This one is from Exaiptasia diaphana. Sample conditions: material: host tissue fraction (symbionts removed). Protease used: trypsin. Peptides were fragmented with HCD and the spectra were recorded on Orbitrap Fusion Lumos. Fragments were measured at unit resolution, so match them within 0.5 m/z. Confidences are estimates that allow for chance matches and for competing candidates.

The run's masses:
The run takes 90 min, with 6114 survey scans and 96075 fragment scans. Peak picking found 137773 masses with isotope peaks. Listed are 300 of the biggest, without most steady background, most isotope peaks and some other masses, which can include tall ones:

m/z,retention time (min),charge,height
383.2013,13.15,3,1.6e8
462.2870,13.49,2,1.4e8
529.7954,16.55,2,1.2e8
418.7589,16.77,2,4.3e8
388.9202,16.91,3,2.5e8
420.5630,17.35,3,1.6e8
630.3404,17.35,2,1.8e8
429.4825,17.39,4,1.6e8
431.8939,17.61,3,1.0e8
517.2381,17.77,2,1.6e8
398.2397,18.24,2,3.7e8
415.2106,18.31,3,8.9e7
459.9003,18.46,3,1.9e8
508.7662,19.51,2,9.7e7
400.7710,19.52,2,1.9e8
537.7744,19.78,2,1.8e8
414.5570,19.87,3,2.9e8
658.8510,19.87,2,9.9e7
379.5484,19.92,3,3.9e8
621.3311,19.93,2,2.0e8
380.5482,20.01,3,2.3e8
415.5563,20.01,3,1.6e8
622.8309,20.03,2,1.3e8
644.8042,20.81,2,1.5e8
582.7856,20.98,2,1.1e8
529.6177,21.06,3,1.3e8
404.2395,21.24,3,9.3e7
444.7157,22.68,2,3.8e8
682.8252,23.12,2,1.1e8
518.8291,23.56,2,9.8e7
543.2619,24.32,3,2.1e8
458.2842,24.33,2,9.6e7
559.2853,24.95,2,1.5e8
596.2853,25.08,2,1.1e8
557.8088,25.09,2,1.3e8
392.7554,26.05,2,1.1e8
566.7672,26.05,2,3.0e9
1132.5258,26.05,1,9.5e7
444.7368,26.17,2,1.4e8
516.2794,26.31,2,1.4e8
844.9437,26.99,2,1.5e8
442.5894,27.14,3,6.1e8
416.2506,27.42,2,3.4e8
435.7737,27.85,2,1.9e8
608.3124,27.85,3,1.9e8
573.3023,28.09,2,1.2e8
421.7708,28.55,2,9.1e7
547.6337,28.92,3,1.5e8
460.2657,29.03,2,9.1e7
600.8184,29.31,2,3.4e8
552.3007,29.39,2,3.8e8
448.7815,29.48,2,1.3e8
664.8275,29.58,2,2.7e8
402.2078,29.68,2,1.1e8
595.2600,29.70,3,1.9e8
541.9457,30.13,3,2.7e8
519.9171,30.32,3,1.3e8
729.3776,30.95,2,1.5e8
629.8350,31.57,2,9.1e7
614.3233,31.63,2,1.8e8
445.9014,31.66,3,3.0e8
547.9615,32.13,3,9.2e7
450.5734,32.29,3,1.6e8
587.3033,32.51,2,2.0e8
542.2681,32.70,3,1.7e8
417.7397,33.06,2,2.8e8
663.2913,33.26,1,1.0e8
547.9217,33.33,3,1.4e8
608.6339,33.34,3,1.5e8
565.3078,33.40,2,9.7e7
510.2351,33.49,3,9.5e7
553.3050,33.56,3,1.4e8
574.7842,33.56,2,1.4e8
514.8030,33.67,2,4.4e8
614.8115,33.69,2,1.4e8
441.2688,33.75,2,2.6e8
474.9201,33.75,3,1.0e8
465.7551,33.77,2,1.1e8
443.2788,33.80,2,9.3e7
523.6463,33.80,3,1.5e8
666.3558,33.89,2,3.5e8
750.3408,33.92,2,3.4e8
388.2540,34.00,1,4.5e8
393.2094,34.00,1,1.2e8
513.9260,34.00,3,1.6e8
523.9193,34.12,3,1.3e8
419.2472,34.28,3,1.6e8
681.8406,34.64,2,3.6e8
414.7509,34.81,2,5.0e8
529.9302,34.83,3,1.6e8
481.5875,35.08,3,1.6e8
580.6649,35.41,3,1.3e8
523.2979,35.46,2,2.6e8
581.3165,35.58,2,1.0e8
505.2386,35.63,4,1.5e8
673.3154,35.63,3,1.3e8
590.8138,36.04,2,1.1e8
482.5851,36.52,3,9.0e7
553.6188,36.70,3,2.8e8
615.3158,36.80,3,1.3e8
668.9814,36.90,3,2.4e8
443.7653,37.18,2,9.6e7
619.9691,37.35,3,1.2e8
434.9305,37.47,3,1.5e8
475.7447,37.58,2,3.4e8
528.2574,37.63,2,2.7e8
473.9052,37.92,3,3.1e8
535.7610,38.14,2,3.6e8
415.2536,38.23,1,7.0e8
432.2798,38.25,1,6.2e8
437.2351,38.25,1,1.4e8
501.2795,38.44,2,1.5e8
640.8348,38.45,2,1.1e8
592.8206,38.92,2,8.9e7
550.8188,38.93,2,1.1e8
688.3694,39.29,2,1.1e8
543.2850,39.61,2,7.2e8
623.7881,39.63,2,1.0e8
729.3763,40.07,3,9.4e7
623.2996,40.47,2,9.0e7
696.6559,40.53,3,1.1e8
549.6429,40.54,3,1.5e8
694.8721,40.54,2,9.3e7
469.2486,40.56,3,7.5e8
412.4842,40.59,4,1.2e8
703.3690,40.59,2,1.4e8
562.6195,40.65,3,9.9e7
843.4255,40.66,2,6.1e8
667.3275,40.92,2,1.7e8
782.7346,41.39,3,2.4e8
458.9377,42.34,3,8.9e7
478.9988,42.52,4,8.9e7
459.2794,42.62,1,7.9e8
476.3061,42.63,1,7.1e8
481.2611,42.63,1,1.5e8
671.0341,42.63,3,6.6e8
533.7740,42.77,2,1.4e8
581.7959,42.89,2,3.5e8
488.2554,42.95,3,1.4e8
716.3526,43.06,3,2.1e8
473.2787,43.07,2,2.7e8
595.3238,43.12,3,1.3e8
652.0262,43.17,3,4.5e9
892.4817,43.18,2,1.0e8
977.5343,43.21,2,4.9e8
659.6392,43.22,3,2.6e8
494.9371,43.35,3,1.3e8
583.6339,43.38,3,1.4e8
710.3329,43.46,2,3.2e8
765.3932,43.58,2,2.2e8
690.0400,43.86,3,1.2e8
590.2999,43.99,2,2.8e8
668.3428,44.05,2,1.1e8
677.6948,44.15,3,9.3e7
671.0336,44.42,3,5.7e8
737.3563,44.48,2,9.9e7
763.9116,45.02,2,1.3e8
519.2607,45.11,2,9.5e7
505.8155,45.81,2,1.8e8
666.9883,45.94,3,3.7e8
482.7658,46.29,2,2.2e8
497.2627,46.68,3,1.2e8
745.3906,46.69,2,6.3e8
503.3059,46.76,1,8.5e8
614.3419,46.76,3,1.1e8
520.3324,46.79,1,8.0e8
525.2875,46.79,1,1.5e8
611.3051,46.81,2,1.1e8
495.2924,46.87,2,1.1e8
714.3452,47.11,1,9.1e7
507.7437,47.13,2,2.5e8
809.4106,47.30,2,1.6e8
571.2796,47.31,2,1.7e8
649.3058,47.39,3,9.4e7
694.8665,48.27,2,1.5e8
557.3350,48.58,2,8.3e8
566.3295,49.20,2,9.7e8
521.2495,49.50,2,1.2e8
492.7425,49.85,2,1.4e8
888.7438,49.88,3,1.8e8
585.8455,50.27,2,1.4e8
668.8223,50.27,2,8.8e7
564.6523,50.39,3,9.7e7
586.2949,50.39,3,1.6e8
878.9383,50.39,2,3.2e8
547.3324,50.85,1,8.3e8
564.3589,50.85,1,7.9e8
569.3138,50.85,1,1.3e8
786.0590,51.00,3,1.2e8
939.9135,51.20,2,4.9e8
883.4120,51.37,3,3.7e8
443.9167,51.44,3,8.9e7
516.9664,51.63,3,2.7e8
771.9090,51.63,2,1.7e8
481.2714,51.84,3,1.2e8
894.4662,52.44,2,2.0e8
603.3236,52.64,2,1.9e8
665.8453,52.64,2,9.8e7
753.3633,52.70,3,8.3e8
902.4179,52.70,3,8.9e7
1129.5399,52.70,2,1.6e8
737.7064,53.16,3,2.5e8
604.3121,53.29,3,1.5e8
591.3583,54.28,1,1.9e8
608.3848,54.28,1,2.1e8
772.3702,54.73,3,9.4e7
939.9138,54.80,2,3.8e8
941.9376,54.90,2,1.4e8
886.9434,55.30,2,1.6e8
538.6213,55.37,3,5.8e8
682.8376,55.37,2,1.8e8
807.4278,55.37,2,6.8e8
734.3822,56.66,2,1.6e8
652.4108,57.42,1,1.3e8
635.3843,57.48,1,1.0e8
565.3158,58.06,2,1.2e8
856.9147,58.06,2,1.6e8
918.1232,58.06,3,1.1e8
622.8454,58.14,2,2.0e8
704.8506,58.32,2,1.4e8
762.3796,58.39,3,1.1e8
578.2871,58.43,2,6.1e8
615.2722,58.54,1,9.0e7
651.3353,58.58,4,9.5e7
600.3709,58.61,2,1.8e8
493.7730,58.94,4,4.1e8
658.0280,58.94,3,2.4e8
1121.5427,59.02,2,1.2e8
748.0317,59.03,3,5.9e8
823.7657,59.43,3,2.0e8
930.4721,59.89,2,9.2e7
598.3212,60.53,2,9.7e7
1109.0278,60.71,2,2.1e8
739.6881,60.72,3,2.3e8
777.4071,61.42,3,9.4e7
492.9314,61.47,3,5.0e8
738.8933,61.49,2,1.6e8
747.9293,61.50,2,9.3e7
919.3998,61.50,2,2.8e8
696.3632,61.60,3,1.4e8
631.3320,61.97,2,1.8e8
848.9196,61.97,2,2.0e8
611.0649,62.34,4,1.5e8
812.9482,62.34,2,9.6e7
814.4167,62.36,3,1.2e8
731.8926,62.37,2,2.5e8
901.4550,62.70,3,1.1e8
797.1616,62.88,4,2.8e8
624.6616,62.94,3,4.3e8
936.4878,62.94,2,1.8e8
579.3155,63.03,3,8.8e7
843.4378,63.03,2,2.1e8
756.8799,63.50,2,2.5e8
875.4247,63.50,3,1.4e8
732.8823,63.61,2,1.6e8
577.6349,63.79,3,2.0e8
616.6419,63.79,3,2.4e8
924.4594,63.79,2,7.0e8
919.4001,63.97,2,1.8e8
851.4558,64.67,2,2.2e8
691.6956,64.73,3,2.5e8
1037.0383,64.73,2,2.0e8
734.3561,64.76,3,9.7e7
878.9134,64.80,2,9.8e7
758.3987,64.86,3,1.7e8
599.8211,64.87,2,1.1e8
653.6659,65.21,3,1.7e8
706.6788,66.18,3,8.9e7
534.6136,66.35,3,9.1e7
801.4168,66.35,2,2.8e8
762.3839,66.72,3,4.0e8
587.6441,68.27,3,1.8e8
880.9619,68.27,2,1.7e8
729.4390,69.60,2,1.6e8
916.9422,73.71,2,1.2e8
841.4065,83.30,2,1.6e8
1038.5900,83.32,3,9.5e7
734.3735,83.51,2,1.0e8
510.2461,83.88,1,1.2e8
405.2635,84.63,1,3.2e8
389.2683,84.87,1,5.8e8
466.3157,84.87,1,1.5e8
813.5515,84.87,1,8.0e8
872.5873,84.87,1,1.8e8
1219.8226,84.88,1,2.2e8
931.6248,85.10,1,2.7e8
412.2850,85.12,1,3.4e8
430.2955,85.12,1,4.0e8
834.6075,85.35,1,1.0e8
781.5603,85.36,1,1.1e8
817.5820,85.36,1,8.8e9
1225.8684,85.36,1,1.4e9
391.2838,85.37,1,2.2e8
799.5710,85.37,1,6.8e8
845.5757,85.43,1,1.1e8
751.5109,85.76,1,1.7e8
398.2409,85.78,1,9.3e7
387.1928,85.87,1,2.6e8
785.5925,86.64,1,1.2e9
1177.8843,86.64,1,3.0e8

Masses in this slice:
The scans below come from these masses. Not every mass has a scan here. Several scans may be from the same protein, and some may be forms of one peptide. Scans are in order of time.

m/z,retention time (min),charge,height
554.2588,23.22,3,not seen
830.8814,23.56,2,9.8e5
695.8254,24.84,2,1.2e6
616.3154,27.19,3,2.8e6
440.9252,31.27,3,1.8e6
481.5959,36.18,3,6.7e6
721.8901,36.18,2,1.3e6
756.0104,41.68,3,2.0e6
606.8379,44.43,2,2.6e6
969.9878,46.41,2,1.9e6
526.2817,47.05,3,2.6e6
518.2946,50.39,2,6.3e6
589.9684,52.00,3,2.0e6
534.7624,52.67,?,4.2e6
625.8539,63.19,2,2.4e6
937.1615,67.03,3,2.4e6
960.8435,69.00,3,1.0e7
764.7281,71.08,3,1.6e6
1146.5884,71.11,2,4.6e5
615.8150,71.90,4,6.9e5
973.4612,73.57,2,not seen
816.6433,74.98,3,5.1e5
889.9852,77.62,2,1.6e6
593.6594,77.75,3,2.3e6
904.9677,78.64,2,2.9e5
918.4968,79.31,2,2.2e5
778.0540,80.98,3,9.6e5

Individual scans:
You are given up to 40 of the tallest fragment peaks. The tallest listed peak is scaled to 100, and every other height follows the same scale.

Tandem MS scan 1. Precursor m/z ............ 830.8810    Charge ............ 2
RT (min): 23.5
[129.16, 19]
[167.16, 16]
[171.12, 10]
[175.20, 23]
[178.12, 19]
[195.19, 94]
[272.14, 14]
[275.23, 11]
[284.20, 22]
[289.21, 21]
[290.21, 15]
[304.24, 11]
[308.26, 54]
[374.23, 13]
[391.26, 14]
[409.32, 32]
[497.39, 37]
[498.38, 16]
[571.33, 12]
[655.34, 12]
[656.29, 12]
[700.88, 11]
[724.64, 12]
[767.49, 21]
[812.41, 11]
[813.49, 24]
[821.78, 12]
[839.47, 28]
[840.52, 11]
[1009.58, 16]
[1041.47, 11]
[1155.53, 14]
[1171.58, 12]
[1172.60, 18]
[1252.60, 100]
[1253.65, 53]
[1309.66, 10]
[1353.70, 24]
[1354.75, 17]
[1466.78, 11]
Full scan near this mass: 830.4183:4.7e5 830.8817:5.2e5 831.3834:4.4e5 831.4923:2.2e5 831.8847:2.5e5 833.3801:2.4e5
Identified fragments:
- 175.20: y1 +R
- 304.24: y2 +E
- 839.47: y7
- 1041.47: y9 +SD
- 1155.53: y10 +N
- 1252.60: y11 +P
- 1353.70: y12 +T
- 1466.78: y13 +L
- 195.19: b2 +GH
- 308.26: b3 +L
- 409.32: b4 +T
- 571.33: b11(2+)
- 178.12: b2-NH3
- 391.26: b4-H2O
- 167.16: a2
- 821.78: p-H2O(2+)
- 840.52: y7 13C
- 1253.65: y11 13C
- 1354.75: y12 13C
Assignment: GHLTPNSDFATSEER, probability 0.99

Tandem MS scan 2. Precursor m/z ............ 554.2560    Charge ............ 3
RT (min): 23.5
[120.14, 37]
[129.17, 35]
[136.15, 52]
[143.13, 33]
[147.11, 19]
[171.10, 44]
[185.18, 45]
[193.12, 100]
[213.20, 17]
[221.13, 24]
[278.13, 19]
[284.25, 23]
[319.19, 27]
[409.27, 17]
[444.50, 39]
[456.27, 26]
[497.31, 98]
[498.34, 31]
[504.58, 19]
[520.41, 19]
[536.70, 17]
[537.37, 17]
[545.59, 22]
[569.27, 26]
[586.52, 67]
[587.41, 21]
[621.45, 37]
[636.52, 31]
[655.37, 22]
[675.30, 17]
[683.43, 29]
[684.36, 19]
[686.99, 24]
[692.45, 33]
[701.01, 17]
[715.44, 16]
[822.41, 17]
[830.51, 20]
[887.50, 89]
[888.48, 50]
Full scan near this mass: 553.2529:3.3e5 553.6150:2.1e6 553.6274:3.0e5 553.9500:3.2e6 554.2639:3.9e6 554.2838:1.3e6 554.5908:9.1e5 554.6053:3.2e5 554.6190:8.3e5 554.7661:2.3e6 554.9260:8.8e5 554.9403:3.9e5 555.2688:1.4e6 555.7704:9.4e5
Identified fragments:
- 520.41: y4
- 621.45: y5 +T
- 692.45: y6 +A
- 409.27: b4
- 822.41: b8
- 675.30: y6-NH3
- 569.27: y10-H2O(2+)
- 120.14: immonium F
Assignment: GHLTPNSDFATSEER, probability 0.90

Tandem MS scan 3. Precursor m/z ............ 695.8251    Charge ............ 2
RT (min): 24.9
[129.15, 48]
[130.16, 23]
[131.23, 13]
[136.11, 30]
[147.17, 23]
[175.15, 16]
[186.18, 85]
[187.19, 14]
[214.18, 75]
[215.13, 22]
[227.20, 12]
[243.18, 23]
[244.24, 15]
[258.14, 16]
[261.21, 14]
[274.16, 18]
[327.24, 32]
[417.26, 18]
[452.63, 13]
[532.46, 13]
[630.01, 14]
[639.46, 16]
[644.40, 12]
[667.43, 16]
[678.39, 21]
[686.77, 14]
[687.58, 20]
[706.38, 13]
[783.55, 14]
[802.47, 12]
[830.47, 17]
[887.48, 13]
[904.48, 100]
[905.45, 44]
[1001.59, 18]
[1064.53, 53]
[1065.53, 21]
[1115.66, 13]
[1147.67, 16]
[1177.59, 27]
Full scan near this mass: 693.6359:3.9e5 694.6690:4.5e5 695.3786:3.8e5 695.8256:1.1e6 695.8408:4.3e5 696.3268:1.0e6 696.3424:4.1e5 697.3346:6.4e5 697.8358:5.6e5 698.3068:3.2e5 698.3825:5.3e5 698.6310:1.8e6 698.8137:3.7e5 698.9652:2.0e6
Identified fragments:
- 147.17: y1 +K
- 261.21: y3 +GG
- 417.26: y5 +GV
- 706.38: y7 +C(cam)E
- 904.48: y9 +PT
- 1064.53: y10 +C(cam)
- 1177.59: y11 +I
- 214.18: b2 +NV
- 327.24: b3 +I
- 129.15: y1-H2O
- 243.18: y3-H2O
- 887.48: y9-NH3
- 630.01: y12-H2O(2+)
- 667.43: b6-H2O
- 186.18: a2
- 686.77: p-H2O(2+)
- 905.45: y9 13C
- 1065.53: y10 13C
Assignment: NVIC(cam)PTC(cam)EGVGGK, probability 0.99

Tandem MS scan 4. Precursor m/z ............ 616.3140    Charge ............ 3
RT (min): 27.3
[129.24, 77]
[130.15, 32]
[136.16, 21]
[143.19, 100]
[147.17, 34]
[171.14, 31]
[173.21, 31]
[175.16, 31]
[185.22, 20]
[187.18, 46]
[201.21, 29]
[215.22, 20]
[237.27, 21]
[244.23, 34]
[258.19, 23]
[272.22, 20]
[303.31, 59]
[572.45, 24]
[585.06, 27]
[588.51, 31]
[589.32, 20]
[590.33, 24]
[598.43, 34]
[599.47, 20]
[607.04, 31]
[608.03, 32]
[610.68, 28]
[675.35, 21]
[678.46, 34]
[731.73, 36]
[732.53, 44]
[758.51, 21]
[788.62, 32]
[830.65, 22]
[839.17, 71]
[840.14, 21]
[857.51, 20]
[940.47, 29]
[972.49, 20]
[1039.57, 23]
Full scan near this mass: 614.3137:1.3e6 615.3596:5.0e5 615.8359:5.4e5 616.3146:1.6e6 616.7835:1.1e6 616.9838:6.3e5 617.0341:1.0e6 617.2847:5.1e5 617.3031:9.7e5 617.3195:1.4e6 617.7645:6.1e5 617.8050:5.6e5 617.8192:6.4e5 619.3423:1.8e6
Identified fragments:
- 175.16: y1 +R
- 303.31: y2 +K
- 940.47: y7
- 1039.57: y8 +V
- 731.73: y12(2+)
- 788.62: y13(2+) +I
- 839.17: y14(2+) +T
- 171.14: b2 +GI
- 272.22: b3 +T
- 143.19: a2
- 244.23: a3
- 572.45: a6
- 610.68: p-H2O(3+)
- 136.16: immonium Y
Assignment: GITINTAHVEYETDKR, probability 0.99

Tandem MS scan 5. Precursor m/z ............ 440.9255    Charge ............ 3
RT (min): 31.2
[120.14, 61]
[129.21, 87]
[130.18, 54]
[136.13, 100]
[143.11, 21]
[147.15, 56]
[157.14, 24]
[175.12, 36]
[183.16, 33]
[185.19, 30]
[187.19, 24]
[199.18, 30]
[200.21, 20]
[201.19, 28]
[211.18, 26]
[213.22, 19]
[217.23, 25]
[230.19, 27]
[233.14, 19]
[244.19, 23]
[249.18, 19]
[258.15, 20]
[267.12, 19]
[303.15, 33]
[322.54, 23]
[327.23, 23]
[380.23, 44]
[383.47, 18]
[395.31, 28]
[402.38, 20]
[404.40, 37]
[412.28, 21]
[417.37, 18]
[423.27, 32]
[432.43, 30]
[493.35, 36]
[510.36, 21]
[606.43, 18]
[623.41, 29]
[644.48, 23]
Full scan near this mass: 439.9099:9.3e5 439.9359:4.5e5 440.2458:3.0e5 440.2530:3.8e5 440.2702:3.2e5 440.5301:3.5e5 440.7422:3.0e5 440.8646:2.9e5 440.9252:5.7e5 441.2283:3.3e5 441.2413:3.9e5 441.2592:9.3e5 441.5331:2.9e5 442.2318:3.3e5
Identified fragments:
- 147.15: y1 +K
- 303.15: y3 +GV
- 402.38: y4 +V
- 644.48: y6 +NQ
- 267.12: b2 +EH
- 380.23: b3 +L
- 493.35: b4 +L
- 606.43: b5 +L
- 129.21: y1-H2O
- 249.18: b2-H2O
Assignment: EHLLLANQVGVK, probability 0.90

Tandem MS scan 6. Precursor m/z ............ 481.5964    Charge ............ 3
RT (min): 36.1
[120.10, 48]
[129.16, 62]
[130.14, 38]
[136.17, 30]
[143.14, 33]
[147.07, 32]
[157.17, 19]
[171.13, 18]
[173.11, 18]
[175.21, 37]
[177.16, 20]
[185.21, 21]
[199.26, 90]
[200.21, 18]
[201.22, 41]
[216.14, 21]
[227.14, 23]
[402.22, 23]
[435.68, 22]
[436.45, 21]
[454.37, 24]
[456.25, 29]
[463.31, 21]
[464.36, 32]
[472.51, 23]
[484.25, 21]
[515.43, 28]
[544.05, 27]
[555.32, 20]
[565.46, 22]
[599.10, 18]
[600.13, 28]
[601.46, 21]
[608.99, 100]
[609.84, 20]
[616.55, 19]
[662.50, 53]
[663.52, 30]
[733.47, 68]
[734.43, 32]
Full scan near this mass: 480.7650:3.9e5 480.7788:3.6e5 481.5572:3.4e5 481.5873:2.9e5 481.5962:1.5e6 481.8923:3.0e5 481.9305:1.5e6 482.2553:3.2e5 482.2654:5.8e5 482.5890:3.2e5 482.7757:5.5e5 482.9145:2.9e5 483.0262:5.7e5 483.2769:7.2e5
Identified fragments:
- 175.21: y1 +R
- 402.22: y3 +IN
- 515.43: y4 +I
- 662.50: y5 +F
- 733.47: y6 +A
- 435.68: y7(2+) +H
- 464.36: y8(2+) +G
- 565.46: y10(2+) +SD
- 608.99: y11(2+) +S
- 227.14: b2 +LI
- 157.17: y1-H2O
- 555.32: b6-H2O
- 199.26: a2
- 120.10: immonium F
- 663.52: y5 13C
- 734.43: y6 13C
Assignment: LISSDGHAFIINR, probability 0.99

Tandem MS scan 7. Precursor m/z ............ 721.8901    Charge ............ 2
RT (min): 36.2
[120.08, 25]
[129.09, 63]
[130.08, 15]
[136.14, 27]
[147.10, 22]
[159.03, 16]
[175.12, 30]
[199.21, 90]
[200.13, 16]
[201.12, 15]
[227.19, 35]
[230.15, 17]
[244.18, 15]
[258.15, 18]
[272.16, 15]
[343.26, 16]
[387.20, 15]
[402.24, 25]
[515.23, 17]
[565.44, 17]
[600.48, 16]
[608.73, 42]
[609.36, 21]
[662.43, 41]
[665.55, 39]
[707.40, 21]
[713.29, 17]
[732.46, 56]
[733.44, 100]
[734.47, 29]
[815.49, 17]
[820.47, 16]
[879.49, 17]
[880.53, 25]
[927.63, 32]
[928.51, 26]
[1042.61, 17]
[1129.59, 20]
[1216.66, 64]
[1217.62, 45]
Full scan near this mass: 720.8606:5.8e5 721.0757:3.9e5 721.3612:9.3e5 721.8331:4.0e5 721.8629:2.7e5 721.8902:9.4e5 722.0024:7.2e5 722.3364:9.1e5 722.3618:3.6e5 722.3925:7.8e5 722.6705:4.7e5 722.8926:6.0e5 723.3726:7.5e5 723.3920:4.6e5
Same neutral mass as scan 6, in a different charge state and at about the same time. Recurring here: scan 6's b2, y1, y3, y4, y5, y6, y10(2+) and y11(2+).
Identified fragments:
- 175.12: y1 +R
- 402.24: y3 +IN
- 515.23: y4 +I
- 662.43: y5 +F
- 733.44: y6 +A
- 927.63: y8 +GH
- 1042.61: y9 +D
- 1129.59: y10 +S
- 565.44: y10(2+)
- 1216.66: y11 +S
- 608.73: y11(2+)
- 665.55: y12(2+) +I
- 227.19: b2 +LI
- 928.51: b9
- 272.16: y2-NH3
- 199.21: a2
- 120.08: immonium F
- 734.47: y6 13C
- 1217.62: y11 13C
Assignment: LISSDGHAFIINR, probability 0.99

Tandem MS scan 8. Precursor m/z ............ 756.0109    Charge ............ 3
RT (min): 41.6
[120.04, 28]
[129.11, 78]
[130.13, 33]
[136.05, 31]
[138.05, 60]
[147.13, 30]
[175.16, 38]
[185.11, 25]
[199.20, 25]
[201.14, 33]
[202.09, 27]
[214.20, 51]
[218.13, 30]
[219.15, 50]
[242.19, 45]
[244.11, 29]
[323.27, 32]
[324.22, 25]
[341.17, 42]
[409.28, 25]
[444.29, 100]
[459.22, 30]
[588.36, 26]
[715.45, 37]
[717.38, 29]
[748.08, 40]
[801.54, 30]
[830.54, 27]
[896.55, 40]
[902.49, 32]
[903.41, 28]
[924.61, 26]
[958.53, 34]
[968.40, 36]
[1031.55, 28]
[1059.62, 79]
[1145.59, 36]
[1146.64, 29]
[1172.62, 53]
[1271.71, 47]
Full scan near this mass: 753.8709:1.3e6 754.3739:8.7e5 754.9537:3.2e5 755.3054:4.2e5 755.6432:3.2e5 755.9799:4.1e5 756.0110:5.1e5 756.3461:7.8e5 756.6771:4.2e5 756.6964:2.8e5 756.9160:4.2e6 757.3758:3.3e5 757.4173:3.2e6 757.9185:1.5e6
Identified fragments:
- 175.16: y1 +R
- 459.22: y3 +HF
- 801.54: y6 +NEV
- 902.49: y7 +T
- 1031.55: y8 +E
- 1145.59: y9 +N
- 924.61: y16(2+)
- 968.40: y17(2+) +S
- 219.15: b2 +AM(ox)
- 201.14: b2-H2O
- 120.04: immonium F
- 1146.64: y9 13C
Assignment: AM(ox)LSGPGQFSENETNEVHFR, probability 0.90

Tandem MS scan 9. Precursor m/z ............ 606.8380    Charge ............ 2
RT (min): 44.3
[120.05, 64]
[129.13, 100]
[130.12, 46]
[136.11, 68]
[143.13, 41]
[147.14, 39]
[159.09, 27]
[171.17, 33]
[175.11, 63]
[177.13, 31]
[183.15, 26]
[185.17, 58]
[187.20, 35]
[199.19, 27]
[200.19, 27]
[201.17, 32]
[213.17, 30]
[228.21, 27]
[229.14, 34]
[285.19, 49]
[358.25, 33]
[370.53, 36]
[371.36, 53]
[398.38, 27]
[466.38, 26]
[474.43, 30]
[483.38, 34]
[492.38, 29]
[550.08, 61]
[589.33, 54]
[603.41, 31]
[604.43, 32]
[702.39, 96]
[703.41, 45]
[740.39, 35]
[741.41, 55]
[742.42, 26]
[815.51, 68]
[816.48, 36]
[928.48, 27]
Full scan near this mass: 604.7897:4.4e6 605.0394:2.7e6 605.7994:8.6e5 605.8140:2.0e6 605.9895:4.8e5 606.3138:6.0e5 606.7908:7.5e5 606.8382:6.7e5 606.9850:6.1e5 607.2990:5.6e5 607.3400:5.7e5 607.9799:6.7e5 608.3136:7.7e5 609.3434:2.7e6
Identified fragments:
- 175.11: y1 +R
- 589.33: y5
- 702.39: y6 +I
- 815.51: y7 +L
- 928.48: y8 +L
- 171.17: b2 +GL
- 285.19: b3 +N
- 398.38: b4 +L
- 143.13: a2
- 703.41: y6 13C
- 816.48: y7 13C
Assignment: GLNLLIQNDGR, probability 0.99

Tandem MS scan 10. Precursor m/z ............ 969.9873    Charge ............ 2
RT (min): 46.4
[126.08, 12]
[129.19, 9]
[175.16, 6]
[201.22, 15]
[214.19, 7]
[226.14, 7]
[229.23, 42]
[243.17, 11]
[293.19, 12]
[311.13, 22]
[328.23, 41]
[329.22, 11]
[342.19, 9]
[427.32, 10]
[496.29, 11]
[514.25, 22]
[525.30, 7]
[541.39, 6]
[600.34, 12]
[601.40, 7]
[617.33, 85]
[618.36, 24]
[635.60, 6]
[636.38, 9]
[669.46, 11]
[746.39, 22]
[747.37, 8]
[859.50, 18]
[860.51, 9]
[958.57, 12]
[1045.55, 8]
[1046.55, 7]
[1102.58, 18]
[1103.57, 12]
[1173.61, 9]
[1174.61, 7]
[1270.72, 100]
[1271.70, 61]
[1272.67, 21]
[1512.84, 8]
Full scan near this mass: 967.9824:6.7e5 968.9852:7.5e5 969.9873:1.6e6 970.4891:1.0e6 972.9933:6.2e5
Identified fragments:
- 175.16: y1 +R
- 617.33: y5
- 746.39: y6 +E
- 859.50: y7 +I
- 958.57: y8 +V
- 1045.55: y9 +S
- 1102.58: y10 +G
- 1173.61: y11 +A
- 1270.72: y12 +P
- 1512.84: y14 +NQ
- 229.23: b2 +DL
- 328.23: b3 +V
- 427.32: b4 +V
- 541.39: b5 +N
- 669.46: b6 +Q
- 600.34: y5-NH3
- 514.25: y9-H2O(2+)
- 201.22: a2
- 618.36: y5 13C
- 747.37: y6 13C
- 860.51: y7 13C
- 1103.57: y10 13C
- 1174.61: y11 13C
- 1271.70: y12 13C
Assignment: DLVVNQPAGSVIEPGC(cam)QR, probability 0.99

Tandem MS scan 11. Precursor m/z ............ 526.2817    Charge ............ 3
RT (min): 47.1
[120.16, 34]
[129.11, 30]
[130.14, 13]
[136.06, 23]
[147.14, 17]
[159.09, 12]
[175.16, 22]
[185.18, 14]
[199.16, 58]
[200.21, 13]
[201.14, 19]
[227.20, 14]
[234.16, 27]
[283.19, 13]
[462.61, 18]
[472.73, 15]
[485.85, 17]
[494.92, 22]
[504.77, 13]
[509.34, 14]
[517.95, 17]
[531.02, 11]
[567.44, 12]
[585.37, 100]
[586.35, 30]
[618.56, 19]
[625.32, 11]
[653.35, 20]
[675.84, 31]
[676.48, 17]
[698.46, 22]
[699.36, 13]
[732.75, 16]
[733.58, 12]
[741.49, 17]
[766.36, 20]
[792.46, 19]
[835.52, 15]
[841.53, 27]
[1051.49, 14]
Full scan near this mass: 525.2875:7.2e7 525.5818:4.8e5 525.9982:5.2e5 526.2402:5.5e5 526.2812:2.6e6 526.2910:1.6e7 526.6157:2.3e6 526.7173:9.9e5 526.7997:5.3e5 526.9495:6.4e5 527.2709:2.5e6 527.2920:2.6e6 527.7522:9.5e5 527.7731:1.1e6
Identified fragments:
- 175.16: y1 +R
- 585.37: y5
- 698.46: y6 +I
- 835.52: y7 +H
- 1051.49: y9 +DT
- 618.56: y11(2+) +AI
- 675.84: y12(2+) +D
- 732.75: y13(2+) +L
- 227.20: b2 +LL
- 567.44: y5-H2O
- 199.16: a2
- 586.35: y5 13C
- 699.36: y6 13C
Assignment: LLDAIDTHIPTPDR, probability 0.99

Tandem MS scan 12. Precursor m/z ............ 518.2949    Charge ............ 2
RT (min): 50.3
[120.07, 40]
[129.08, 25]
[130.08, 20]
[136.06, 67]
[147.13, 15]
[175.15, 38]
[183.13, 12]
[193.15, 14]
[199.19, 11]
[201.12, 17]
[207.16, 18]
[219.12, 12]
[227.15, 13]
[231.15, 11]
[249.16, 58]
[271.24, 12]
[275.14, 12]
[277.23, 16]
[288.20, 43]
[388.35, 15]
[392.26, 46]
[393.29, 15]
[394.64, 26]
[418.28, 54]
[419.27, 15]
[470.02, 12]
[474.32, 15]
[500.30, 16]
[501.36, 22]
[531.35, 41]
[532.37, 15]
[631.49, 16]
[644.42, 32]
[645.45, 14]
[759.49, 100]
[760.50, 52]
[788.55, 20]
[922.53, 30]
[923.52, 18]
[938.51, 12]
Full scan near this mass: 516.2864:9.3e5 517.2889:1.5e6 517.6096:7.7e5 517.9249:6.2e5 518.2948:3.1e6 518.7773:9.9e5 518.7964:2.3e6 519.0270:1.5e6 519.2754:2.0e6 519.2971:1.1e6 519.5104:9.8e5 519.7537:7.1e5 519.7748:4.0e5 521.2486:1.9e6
Identified fragments:
- 175.15: y1 +R
- 418.28: y4 +GVS
- 531.35: y5 +L
- 644.42: y6 +L
- 759.49: y7 +D
- 922.53: y8 +Y
- 277.23: b2 +LY
- 392.26: b3 +D
- 249.16: a2
- 136.06: immonium Y
- 393.29: b3 13C
- 419.27: y4 13C
- 532.37: y5 13C
- 645.45: y6 13C
- 760.50: y7 13C
- 923.52: y8 13C
Assignment: LYDLLGVSR, probability 0.99

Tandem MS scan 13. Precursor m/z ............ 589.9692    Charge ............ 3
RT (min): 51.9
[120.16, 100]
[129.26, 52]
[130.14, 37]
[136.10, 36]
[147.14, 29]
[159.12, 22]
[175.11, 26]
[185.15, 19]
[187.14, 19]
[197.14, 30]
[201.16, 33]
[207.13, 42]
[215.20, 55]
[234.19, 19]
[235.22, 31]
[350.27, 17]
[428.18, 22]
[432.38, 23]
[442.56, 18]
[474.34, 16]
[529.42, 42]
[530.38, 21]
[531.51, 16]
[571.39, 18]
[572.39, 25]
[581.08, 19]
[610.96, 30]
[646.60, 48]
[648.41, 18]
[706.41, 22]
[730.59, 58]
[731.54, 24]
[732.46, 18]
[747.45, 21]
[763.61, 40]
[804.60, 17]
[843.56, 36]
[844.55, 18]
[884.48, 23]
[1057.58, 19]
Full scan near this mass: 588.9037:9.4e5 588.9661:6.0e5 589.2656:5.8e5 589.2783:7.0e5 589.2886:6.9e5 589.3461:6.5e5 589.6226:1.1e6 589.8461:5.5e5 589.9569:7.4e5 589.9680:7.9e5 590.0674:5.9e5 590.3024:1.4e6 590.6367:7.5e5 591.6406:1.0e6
Identified fragments:
- 175.11: y1 +R
- 432.38: y3 +EK
- 529.42: y4 +P
- 730.59: y6 +SN
- 843.56: y7 +L
- 1057.58: y9 +DV
- 610.96: y10(2+) +Y
- 646.60: y11(2+) +A
- 763.61: y13(2+) +SF
- 215.20: a2
- 120.16: immonium F
- 136.10: immonium Y
- 731.54: y6 13C
- 844.55: y7 13C
Assignment: EISFAYDVLSNPEKR, probability 0.99

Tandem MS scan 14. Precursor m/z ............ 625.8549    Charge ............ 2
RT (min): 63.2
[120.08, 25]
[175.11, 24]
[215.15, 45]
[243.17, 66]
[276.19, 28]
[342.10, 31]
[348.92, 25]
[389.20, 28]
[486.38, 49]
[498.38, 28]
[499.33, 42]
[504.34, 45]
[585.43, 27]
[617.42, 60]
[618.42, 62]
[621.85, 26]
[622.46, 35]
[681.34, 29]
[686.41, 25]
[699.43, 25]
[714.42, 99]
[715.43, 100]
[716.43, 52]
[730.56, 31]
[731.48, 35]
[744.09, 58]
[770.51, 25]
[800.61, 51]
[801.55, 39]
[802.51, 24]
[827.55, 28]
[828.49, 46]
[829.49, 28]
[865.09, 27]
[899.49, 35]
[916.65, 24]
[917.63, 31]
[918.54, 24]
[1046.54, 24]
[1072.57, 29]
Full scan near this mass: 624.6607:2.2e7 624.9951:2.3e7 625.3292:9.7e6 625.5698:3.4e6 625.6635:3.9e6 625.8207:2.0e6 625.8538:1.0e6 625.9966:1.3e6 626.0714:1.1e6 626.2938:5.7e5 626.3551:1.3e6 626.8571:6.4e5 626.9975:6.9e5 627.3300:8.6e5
Identified fragments:
- 276.19: y2 +EK
- 389.20: y3 +L
- 486.38: y4 +P
- 243.17: b2 +IE
- 342.10: b3 +V
- 215.15: a2
- 120.08: immonium F
Assignment: IEVFYLPLEK, probability 0.99

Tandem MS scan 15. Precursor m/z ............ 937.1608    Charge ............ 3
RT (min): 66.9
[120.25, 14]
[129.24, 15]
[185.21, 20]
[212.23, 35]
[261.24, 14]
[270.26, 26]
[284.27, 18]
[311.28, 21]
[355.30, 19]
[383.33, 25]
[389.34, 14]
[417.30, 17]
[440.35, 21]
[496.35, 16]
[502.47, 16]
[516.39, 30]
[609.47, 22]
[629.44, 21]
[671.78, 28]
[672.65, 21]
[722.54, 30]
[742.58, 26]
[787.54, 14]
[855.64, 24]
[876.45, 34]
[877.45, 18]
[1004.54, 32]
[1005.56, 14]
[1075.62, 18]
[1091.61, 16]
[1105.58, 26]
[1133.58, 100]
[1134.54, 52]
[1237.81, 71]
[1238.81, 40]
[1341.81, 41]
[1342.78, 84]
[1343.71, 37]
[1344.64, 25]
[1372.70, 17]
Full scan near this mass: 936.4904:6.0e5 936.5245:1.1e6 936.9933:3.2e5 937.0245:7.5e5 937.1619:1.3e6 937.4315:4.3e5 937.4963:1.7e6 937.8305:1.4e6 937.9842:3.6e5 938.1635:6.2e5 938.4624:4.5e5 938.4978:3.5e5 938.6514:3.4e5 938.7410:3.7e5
Identified fragments:
- 516.39: y4
- 629.44: y5 +I
- 742.58: y6 +L
- 855.64: y7 +I
- 1237.81: y11
- 876.45: b8
- 1004.54: b9 +Q
- 1133.58: b10 +E
- 722.54: b13(2+) +PNV
- 1105.58: a10
- 120.25: immonium F
- 877.45: b8 13C
- 1005.56: b9 13C
- 1134.54: b10 13C
- 1238.81: y11 13C
Assignment: ITFRGEGDQEPNVEPGDIILILQQK, probability 0.90

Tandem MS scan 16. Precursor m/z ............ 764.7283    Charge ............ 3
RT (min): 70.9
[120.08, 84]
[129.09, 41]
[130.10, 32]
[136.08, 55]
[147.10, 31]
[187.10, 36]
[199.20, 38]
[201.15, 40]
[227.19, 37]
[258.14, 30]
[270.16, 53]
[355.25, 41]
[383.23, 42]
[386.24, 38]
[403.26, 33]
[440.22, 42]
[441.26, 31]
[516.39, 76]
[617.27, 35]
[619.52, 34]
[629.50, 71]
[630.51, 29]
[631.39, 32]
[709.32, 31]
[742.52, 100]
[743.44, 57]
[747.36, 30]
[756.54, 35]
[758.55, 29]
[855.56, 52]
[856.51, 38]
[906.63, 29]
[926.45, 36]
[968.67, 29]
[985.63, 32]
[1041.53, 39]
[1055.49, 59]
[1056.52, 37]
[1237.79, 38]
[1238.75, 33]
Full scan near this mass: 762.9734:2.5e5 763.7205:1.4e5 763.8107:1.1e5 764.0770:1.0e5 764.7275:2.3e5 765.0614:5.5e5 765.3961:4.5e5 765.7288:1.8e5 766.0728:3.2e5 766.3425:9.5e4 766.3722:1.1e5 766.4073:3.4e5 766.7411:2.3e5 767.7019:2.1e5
Against scan 15, this peptide measures about 517.30 Da lighter. Shared peaks include that scan's y4, y5, y6, y7 and y11.
Identified fragments:
- 147.10: y1 +K
- 403.26: y3 +QQ
- 516.39: y4 +L
- 629.50: y5 +I
- 742.52: y6 +L
- 855.56: y7 +I
- 968.67: y8 +I
- 1237.79: y11 +PGD
- 619.52: y11(2+)
- 187.10: b2 +GE
- 926.45: b9
- 1055.49: b10 +E
- 758.55: p-H2O(3+)
- 630.51: y5 13C
- 743.44: y6 13C
- 1056.52: b10 13C
- 1238.75: y11 13C
Assignment: GEGDQEPNVEPGDIILILQQK, probability 0.99

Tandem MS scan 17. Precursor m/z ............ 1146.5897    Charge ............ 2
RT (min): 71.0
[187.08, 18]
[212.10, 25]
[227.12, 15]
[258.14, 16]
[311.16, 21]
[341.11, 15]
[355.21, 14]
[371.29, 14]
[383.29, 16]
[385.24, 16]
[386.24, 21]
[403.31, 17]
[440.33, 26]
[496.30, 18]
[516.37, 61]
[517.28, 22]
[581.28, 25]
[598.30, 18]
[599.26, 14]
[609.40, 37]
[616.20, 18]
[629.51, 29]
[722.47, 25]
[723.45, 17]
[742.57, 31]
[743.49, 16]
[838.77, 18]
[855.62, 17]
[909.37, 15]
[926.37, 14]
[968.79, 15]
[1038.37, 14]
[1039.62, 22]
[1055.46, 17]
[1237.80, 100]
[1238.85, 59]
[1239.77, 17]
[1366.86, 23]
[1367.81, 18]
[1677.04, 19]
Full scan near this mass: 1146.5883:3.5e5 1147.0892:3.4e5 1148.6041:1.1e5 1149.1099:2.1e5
Same neutral mass as scan 16, in a different charge state and at about the same time. Recurring here: scan 16's b10, y3, y4, y5, y6, y7, y8 and y11.
Identified fragments:
- 403.31: y3 +QQK
- 516.37: y4 +L
- 629.51: y5 +I
- 742.57: y6 +L
- 855.62: y7 +I
- 968.79: y8 +I
- 1237.80: y11 +PGD
- 1366.86: y12 +E
- 1677.04: y15 +PNV
- 187.08: b2 +GE
- 616.20: b6
- 926.37: b9 +PNV
- 1055.46: b10 +E
- 258.14: y2-NH3
- 385.24: y3-H2O
- 386.24: y3-NH3
- 227.12: b3-NH3
- 341.11: b4-H2O
- 598.30: b6-H2O
- 909.37: b9-NH3
- 1038.37: b10-NH3
- 517.28: y4 13C
- 743.49: y6 13C
- 1238.85: y11 13C
- 1367.81: y12 13C
Assignment: GEGDQEPNVEPGDIILILQQK, probability 0.99

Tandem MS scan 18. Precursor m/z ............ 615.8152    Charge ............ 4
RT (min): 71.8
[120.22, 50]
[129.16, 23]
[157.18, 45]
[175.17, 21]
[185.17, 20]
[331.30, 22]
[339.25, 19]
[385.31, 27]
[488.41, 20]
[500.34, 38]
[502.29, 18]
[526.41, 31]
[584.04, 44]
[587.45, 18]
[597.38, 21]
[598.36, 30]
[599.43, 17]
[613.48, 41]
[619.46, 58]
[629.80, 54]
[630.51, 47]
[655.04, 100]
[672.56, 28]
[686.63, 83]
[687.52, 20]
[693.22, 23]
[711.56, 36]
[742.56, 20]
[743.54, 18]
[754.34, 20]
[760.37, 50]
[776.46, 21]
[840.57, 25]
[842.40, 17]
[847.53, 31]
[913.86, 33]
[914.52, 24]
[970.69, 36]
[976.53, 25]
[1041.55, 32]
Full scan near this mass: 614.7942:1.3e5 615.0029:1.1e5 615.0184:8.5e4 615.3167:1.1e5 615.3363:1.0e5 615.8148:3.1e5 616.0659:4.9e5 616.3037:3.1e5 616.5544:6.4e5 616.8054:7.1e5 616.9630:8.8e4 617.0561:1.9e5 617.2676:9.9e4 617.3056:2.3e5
Identified fragments:
- 175.17: y1 +R
- 385.31: y3 +LP
- 500.34: y4 +D
- 613.48: y5 +L
- 760.37: y6 +F
- 847.53: y7 +S
- 976.53: y8 +E
- 629.80: b12(2+)
- 686.63: b13(2+) +L
- 157.18: y1-H2O
- 331.30: a3
- 842.40: b16-NH3(2+) or b16-H2O(2+)
- 120.22: immonium F
Assignment: KTEASHGFIDGDLIESFLDLPR, probability 0.99

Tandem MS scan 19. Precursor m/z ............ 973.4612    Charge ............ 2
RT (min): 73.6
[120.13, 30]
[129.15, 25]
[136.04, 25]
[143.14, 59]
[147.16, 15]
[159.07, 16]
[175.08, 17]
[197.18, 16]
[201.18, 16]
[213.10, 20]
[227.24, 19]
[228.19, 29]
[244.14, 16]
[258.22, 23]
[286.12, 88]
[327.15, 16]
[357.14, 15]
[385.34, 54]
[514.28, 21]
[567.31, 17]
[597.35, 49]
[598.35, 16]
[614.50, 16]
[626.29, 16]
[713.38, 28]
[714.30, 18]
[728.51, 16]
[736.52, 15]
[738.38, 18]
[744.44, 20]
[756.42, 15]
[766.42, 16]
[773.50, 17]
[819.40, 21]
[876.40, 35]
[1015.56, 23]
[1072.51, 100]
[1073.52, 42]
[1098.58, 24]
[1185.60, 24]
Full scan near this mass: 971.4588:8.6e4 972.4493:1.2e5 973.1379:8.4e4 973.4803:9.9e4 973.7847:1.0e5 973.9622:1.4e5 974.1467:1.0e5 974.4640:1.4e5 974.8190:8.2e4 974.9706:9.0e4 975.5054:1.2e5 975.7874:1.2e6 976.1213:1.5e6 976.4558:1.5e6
Identified fragments: nothing assigned
Assignment: none found

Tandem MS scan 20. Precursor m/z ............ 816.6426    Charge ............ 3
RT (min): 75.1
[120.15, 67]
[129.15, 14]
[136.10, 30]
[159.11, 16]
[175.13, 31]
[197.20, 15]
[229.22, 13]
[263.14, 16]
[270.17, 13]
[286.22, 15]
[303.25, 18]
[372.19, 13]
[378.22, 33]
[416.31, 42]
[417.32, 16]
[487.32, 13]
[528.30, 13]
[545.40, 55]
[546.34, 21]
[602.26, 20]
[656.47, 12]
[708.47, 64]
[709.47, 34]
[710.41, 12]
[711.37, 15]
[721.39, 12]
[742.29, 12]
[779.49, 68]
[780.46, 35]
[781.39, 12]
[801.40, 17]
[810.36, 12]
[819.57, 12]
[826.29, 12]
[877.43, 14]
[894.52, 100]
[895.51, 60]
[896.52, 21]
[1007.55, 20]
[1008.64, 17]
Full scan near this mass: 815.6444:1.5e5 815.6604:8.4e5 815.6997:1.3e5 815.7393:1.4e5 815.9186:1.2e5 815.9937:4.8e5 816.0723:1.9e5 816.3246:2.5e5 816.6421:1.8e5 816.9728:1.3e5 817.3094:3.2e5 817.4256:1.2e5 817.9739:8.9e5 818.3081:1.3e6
Identified fragments:
- 742.29: y6
- 826.29: y15(2+)
- 129.15: y1-H2O
- 810.36: p-H2O(3+)
- 136.10: immonium Y
Assignment: EAYDDDSDDDGPGQSHVQC(cam)AHQ picked at isotope +2, probability 0.55

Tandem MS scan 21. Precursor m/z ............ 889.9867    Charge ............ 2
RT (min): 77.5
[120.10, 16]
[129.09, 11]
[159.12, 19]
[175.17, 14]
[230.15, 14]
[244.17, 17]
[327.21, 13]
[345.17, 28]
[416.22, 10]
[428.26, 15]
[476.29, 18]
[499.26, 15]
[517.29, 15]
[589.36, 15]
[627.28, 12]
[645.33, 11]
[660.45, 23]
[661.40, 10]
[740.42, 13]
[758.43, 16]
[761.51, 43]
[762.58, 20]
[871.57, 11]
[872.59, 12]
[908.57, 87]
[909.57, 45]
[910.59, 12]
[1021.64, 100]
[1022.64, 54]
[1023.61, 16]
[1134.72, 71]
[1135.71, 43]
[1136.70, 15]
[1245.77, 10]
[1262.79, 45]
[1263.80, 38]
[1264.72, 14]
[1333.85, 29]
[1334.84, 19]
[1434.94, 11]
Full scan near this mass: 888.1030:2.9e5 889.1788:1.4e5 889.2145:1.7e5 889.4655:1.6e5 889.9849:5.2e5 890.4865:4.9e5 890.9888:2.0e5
Identified fragments:
- 175.17: y1 +R
- 476.29: y4 +TTV
- 589.36: y5 +L
- 660.45: y6 +A
- 761.51: y7 +T
- 908.57: y8 +F
- 1021.64: y9 +L
- 1134.72: y10 +L
- 1262.79: y11 +Q
- 1333.85: y12 +A
- 1434.94: y13 +T
- 159.12: b2 +TG
- 230.15: b3 +A
- 345.17: b4 +D
- 517.29: b6 +TA
- 645.33: b7 +Q
- 758.43: b8 +L
- 871.57: b9 +L
- 1245.77: y11-NH3
- 327.21: b4-H2O
- 428.26: b5-H2O
- 499.26: b6-H2O
- 627.28: b7-H2O
- 740.42: b8-H2O
- 120.10: immonium F
- 661.40: y6 13C
- 762.58: y7 13C
- 909.57: y8 13C
- 1022.64: y9 13C
- 1135.71: y10 13C
- 1263.80: y11 13C
- 1334.84: y12 13C
Assignment: TGADTAQLLFTALTTVR, probability 0.99

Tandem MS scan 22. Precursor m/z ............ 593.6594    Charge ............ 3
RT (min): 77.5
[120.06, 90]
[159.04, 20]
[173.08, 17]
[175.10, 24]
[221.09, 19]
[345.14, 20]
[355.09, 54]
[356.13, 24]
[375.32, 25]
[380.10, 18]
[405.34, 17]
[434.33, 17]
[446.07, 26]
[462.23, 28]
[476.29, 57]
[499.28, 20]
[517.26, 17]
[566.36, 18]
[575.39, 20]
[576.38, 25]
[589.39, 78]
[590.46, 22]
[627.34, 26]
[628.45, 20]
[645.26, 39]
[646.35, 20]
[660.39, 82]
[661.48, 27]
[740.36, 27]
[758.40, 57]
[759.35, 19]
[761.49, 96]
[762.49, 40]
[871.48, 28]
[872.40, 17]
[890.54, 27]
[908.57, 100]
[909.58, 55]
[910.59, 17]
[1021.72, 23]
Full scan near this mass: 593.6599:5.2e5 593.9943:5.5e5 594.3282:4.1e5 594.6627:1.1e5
The same neutral mass as scan 21, at another charge and at about the same time. Shared peaks include scan 21's b9, y1, y4, y5, y6, y7, y8 and y9.
Identified fragments:
- 175.10: y1 +R
- 375.32: y3 +TV
- 476.29: y4 +T
- 589.39: y5 +L
- 660.39: y6 +A
- 761.49: y7 +T
- 908.57: y8 +F
- 1021.72: y9 +L
- 159.04: b2 +TG
- 345.14: b4 +AD
- 173.08: b4(2+)
- 517.26: b6 +TA
- 645.26: b7 +Q
- 758.40: b8 +L
- 380.10: b8(2+)
- 871.48: b9 +L
- 890.54: y8-H2O
- 499.28: b6-H2O
- 627.34: b7-H2O
- 740.36: b8-H2O
- 446.07: b5 or y8-H2O(2+)
- 120.06: immonium F
- 590.46: y5 13C
- 646.35: b7 13C
- 661.48: y6 13C
- 759.35: b8 13C
- 762.49: y7 13C
- 872.40: b9 13C
- 909.58: y8 13C
Assignment: TGADTAQLLFTALTTVR, probability 0.99

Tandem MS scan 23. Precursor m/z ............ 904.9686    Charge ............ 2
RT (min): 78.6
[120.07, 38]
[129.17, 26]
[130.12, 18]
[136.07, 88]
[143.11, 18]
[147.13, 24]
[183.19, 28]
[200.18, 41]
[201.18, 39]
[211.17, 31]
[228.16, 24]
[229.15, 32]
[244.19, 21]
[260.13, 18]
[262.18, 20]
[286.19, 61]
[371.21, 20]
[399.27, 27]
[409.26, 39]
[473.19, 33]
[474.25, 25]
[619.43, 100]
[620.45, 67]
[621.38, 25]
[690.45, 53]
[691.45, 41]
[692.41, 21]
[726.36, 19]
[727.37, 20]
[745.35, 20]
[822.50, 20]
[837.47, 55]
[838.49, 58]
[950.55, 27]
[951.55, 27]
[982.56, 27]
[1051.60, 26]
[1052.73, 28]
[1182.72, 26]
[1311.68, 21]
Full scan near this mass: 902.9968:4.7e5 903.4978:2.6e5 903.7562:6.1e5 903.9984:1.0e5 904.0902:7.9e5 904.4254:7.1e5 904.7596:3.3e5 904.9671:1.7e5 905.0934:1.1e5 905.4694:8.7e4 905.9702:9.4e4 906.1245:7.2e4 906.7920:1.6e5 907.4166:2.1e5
Identified fragments:
- 147.13: y1 +K
- 260.13: y2 +I
- 822.50: y7
- 982.56: y8 +C(cam)
- 1182.72: y10 +SL
- 1311.68: y11 +E
- 229.15: b2 +DI
- 286.19: b3 +G
- 399.27: b4 +L
- 129.17: y1-H2O
- 211.17: b2-H2O
- 371.21: a4
- 120.07: immonium F
Assignment: DIGLVESLC(cam)GFQMVIK, probability 0.99

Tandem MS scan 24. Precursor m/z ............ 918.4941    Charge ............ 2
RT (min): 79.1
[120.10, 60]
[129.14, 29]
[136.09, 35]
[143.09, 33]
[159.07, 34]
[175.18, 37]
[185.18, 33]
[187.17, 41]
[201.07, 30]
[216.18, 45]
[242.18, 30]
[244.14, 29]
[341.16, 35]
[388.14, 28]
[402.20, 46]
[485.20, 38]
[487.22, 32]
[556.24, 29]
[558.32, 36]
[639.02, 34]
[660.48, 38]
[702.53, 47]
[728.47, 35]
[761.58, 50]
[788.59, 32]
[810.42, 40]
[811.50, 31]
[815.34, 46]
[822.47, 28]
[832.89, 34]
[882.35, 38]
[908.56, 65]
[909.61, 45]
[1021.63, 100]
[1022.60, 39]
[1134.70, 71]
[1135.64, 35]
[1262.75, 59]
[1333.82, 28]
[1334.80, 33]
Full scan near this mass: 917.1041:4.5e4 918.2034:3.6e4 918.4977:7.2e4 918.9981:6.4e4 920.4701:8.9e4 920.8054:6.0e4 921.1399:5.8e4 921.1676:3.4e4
Relative to scan 21, this peptide measures about 57.01 Da heavier. Shared peaks include scan 21's y1, y6, y7, y8, y9, y10, y11 and y12. Shifted by that mass: that scan's b2 to 216.18, b4 to 402.20, b8 to 815.34.
Identified fragments:
- 175.18: y1 +R
- 660.48: y6
- 761.58: y7 +T
- 908.56: y8 +F
- 1021.63: y9 +L
- 1134.70: y10 +L
- 1262.75: y11 +Q
- 1333.82: y12 +A
- 159.07: b1 +(cam)-T
- 216.18: b2 +G
- 402.20: b4 +AD
- 815.34: b8
- 485.20: b5-H2O
- 556.24: b6-H2O
- 120.10: immonium F
- 1022.60: y9 13C
- 1135.64: y10 13C
Assignment: (cam)-TGADTAQLLFTALTTVR, probability 0.80

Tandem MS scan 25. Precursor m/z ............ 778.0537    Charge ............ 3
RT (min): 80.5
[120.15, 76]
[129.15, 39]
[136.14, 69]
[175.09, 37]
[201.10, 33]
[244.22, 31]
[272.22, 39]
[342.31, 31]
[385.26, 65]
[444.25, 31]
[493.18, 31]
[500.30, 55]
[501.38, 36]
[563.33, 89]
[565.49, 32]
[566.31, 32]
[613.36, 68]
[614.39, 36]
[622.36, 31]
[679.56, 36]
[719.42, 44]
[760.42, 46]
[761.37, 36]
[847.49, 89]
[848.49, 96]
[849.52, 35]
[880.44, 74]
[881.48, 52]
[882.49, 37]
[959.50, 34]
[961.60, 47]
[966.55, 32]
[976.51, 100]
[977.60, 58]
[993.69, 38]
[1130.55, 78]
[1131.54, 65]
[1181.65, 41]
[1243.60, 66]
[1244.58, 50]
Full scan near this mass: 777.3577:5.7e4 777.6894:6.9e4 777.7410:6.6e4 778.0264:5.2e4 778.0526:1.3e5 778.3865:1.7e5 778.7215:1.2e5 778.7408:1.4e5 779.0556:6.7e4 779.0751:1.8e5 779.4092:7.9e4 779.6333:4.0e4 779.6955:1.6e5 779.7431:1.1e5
Compared with scan 18, the neutral mass is about 128.09 Da lighter. Recurring here: scan 18's y1, y3, y4, y5, y6, y7 and y8. Moved by the same mass, divided by the ion's charge: scan 18's b13(2+) to 622.36 (b12(2+) here).
Identified fragments:
- 175.09: y1 +R
- 272.22: y2 +P
- 385.26: y3 +L
- 500.30: y4 +D
- 613.36: y5 +L
- 760.42: y6 +F
- 847.49: y7 +S
- 976.51: y8 +E
- 1130.55: b11
- 1243.60: b12 +L
- 622.36: b12(2+)
- 120.15: immonium F
- 614.39: y5 13C
- 977.60: y8 13C
- 1131.54: b11 13C
- 1244.58: b12 13C
Assignment: TEASHGFIDGDLIESFLDLPR, probability 0.99

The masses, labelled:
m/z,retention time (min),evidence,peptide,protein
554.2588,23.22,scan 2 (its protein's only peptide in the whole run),GHLTPNSDFATSEER,Uncharacterized protein (A0A913X909) (rests on one peptide)
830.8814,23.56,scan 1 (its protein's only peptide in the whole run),GHLTPNSDFATSEER,Uncharacterized protein (A0A913X909) (rests on one peptide)
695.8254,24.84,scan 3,NVIC(cam)PTC(cam)EGVGGK,Uncharacterized protein (A0A913Y5M1)
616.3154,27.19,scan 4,GITINTAHVEYETDKR,Elongation factor Tu (A0A913Y157)
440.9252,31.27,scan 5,EHLLLANQVGVK,Elongation factor Tu (A0A913Y157)
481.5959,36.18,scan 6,LISSDGHAFIINR,Elongin-C (A0A913XKJ3)
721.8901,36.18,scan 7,LISSDGHAFIINR,Elongin-C (A0A913XKJ3)
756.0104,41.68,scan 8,AM(ox)LSGPGQFSENETNEVHFR,Elongin-C (A0A913XKJ3)
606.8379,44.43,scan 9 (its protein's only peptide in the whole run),GLNLLIQNDGR,Hydantoinase B/oxoprolinase domain-containing protein (A0A913WU36) (rests on one peptide)
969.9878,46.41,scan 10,DLVVNQPAGSVIEPGC(cam)QR,Uncharacterized protein (A0A913Y5M1)
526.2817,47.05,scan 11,LLDAIDTHIPTPDR,Elongation factor Tu (A0A913Y157)
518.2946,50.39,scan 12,LYDLLGVSR,Uncharacterized protein (A0A913Y5M1)
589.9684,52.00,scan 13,EISFAYDVLSNPEKR,Uncharacterized protein (A0A913Y5M1)
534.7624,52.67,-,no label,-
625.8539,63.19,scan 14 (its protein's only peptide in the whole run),IEVFYLPLEK,Uridine diphosphate glucose pyrophosphatase NUDT14 (A0A913XT52) (rests on one peptide)
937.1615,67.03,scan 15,ITFRGEGDQEPNVEPGDIILILQQK,Uncharacterized protein (A0A913Y5M1)
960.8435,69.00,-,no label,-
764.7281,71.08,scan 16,GEGDQEPNVEPGDIILILQQK,Uncharacterized protein (A0A913Y5M1)
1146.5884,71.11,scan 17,GEGDQEPNVEPGDIILILQQK,Uncharacterized protein (A0A913Y5M1)
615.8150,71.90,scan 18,KTEASHGFIDGDLIESFLDLPR,DNA damage-binding protein 1 (A0A913XM40)
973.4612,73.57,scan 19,no label,-
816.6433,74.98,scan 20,EAYDDDSDDDGPGQSHVQC(cam)AHQ picked at isotope +2 (uncertain),"Uncharacterized protein (A0A913Y5M1), if the peptide is right"
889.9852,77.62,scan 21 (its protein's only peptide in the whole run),TGADTAQLLFTALTTVR,Ubiquinone biosynthesis protein (A0A913WRD9) (rests on one peptide)
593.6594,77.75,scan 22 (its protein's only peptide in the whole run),TGADTAQLLFTALTTVR,Ubiquinone biosynthesis protein (A0A913WRD9) (rests on one peptide)
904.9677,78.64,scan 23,DIGLVESLC(cam)GFQMVIK,Uncharacterized protein (A0A913Y5M1)
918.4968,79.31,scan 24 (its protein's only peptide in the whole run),(cam)-TGADTAQLLFTALTTVR (uncertain),"Ubiquinone biosynthesis protein (A0A913WRD9), if the peptide is right (rests on one peptide)"
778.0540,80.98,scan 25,TEASHGFIDGDLIESFLDLPR,DNA damage-binding protein 1 (A0A913XM40)

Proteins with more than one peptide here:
- Scans 3, 10, 12, 13, 15, 16, 17 and 23: 7 peptides of Uncharacterized protein (A0A913Y5M1). These scans cover residues 6-14, 46-60, 143-155, 234-258, 275-290 and 296-313 of its 415 residues. Scan 20 may belong here too.
- Scans 4, 5 and 11: 3 peptides of Elongation factor Tu (A0A913Y157). These scans cover residues 115-130, 173-184 and 249-262 of its 451 residues.
- Scans 6, 7 and 8: 2 peptides of Elongin-C (A0A913XKJ3). These scans cover residues 31-43 and 54-73 of its 122 residues.
- Scans 18 and 25: 2 peptides of DNA damage-binding protein 1 (A0A913XM40). These scans cover residues 888-909 of its 947 residues.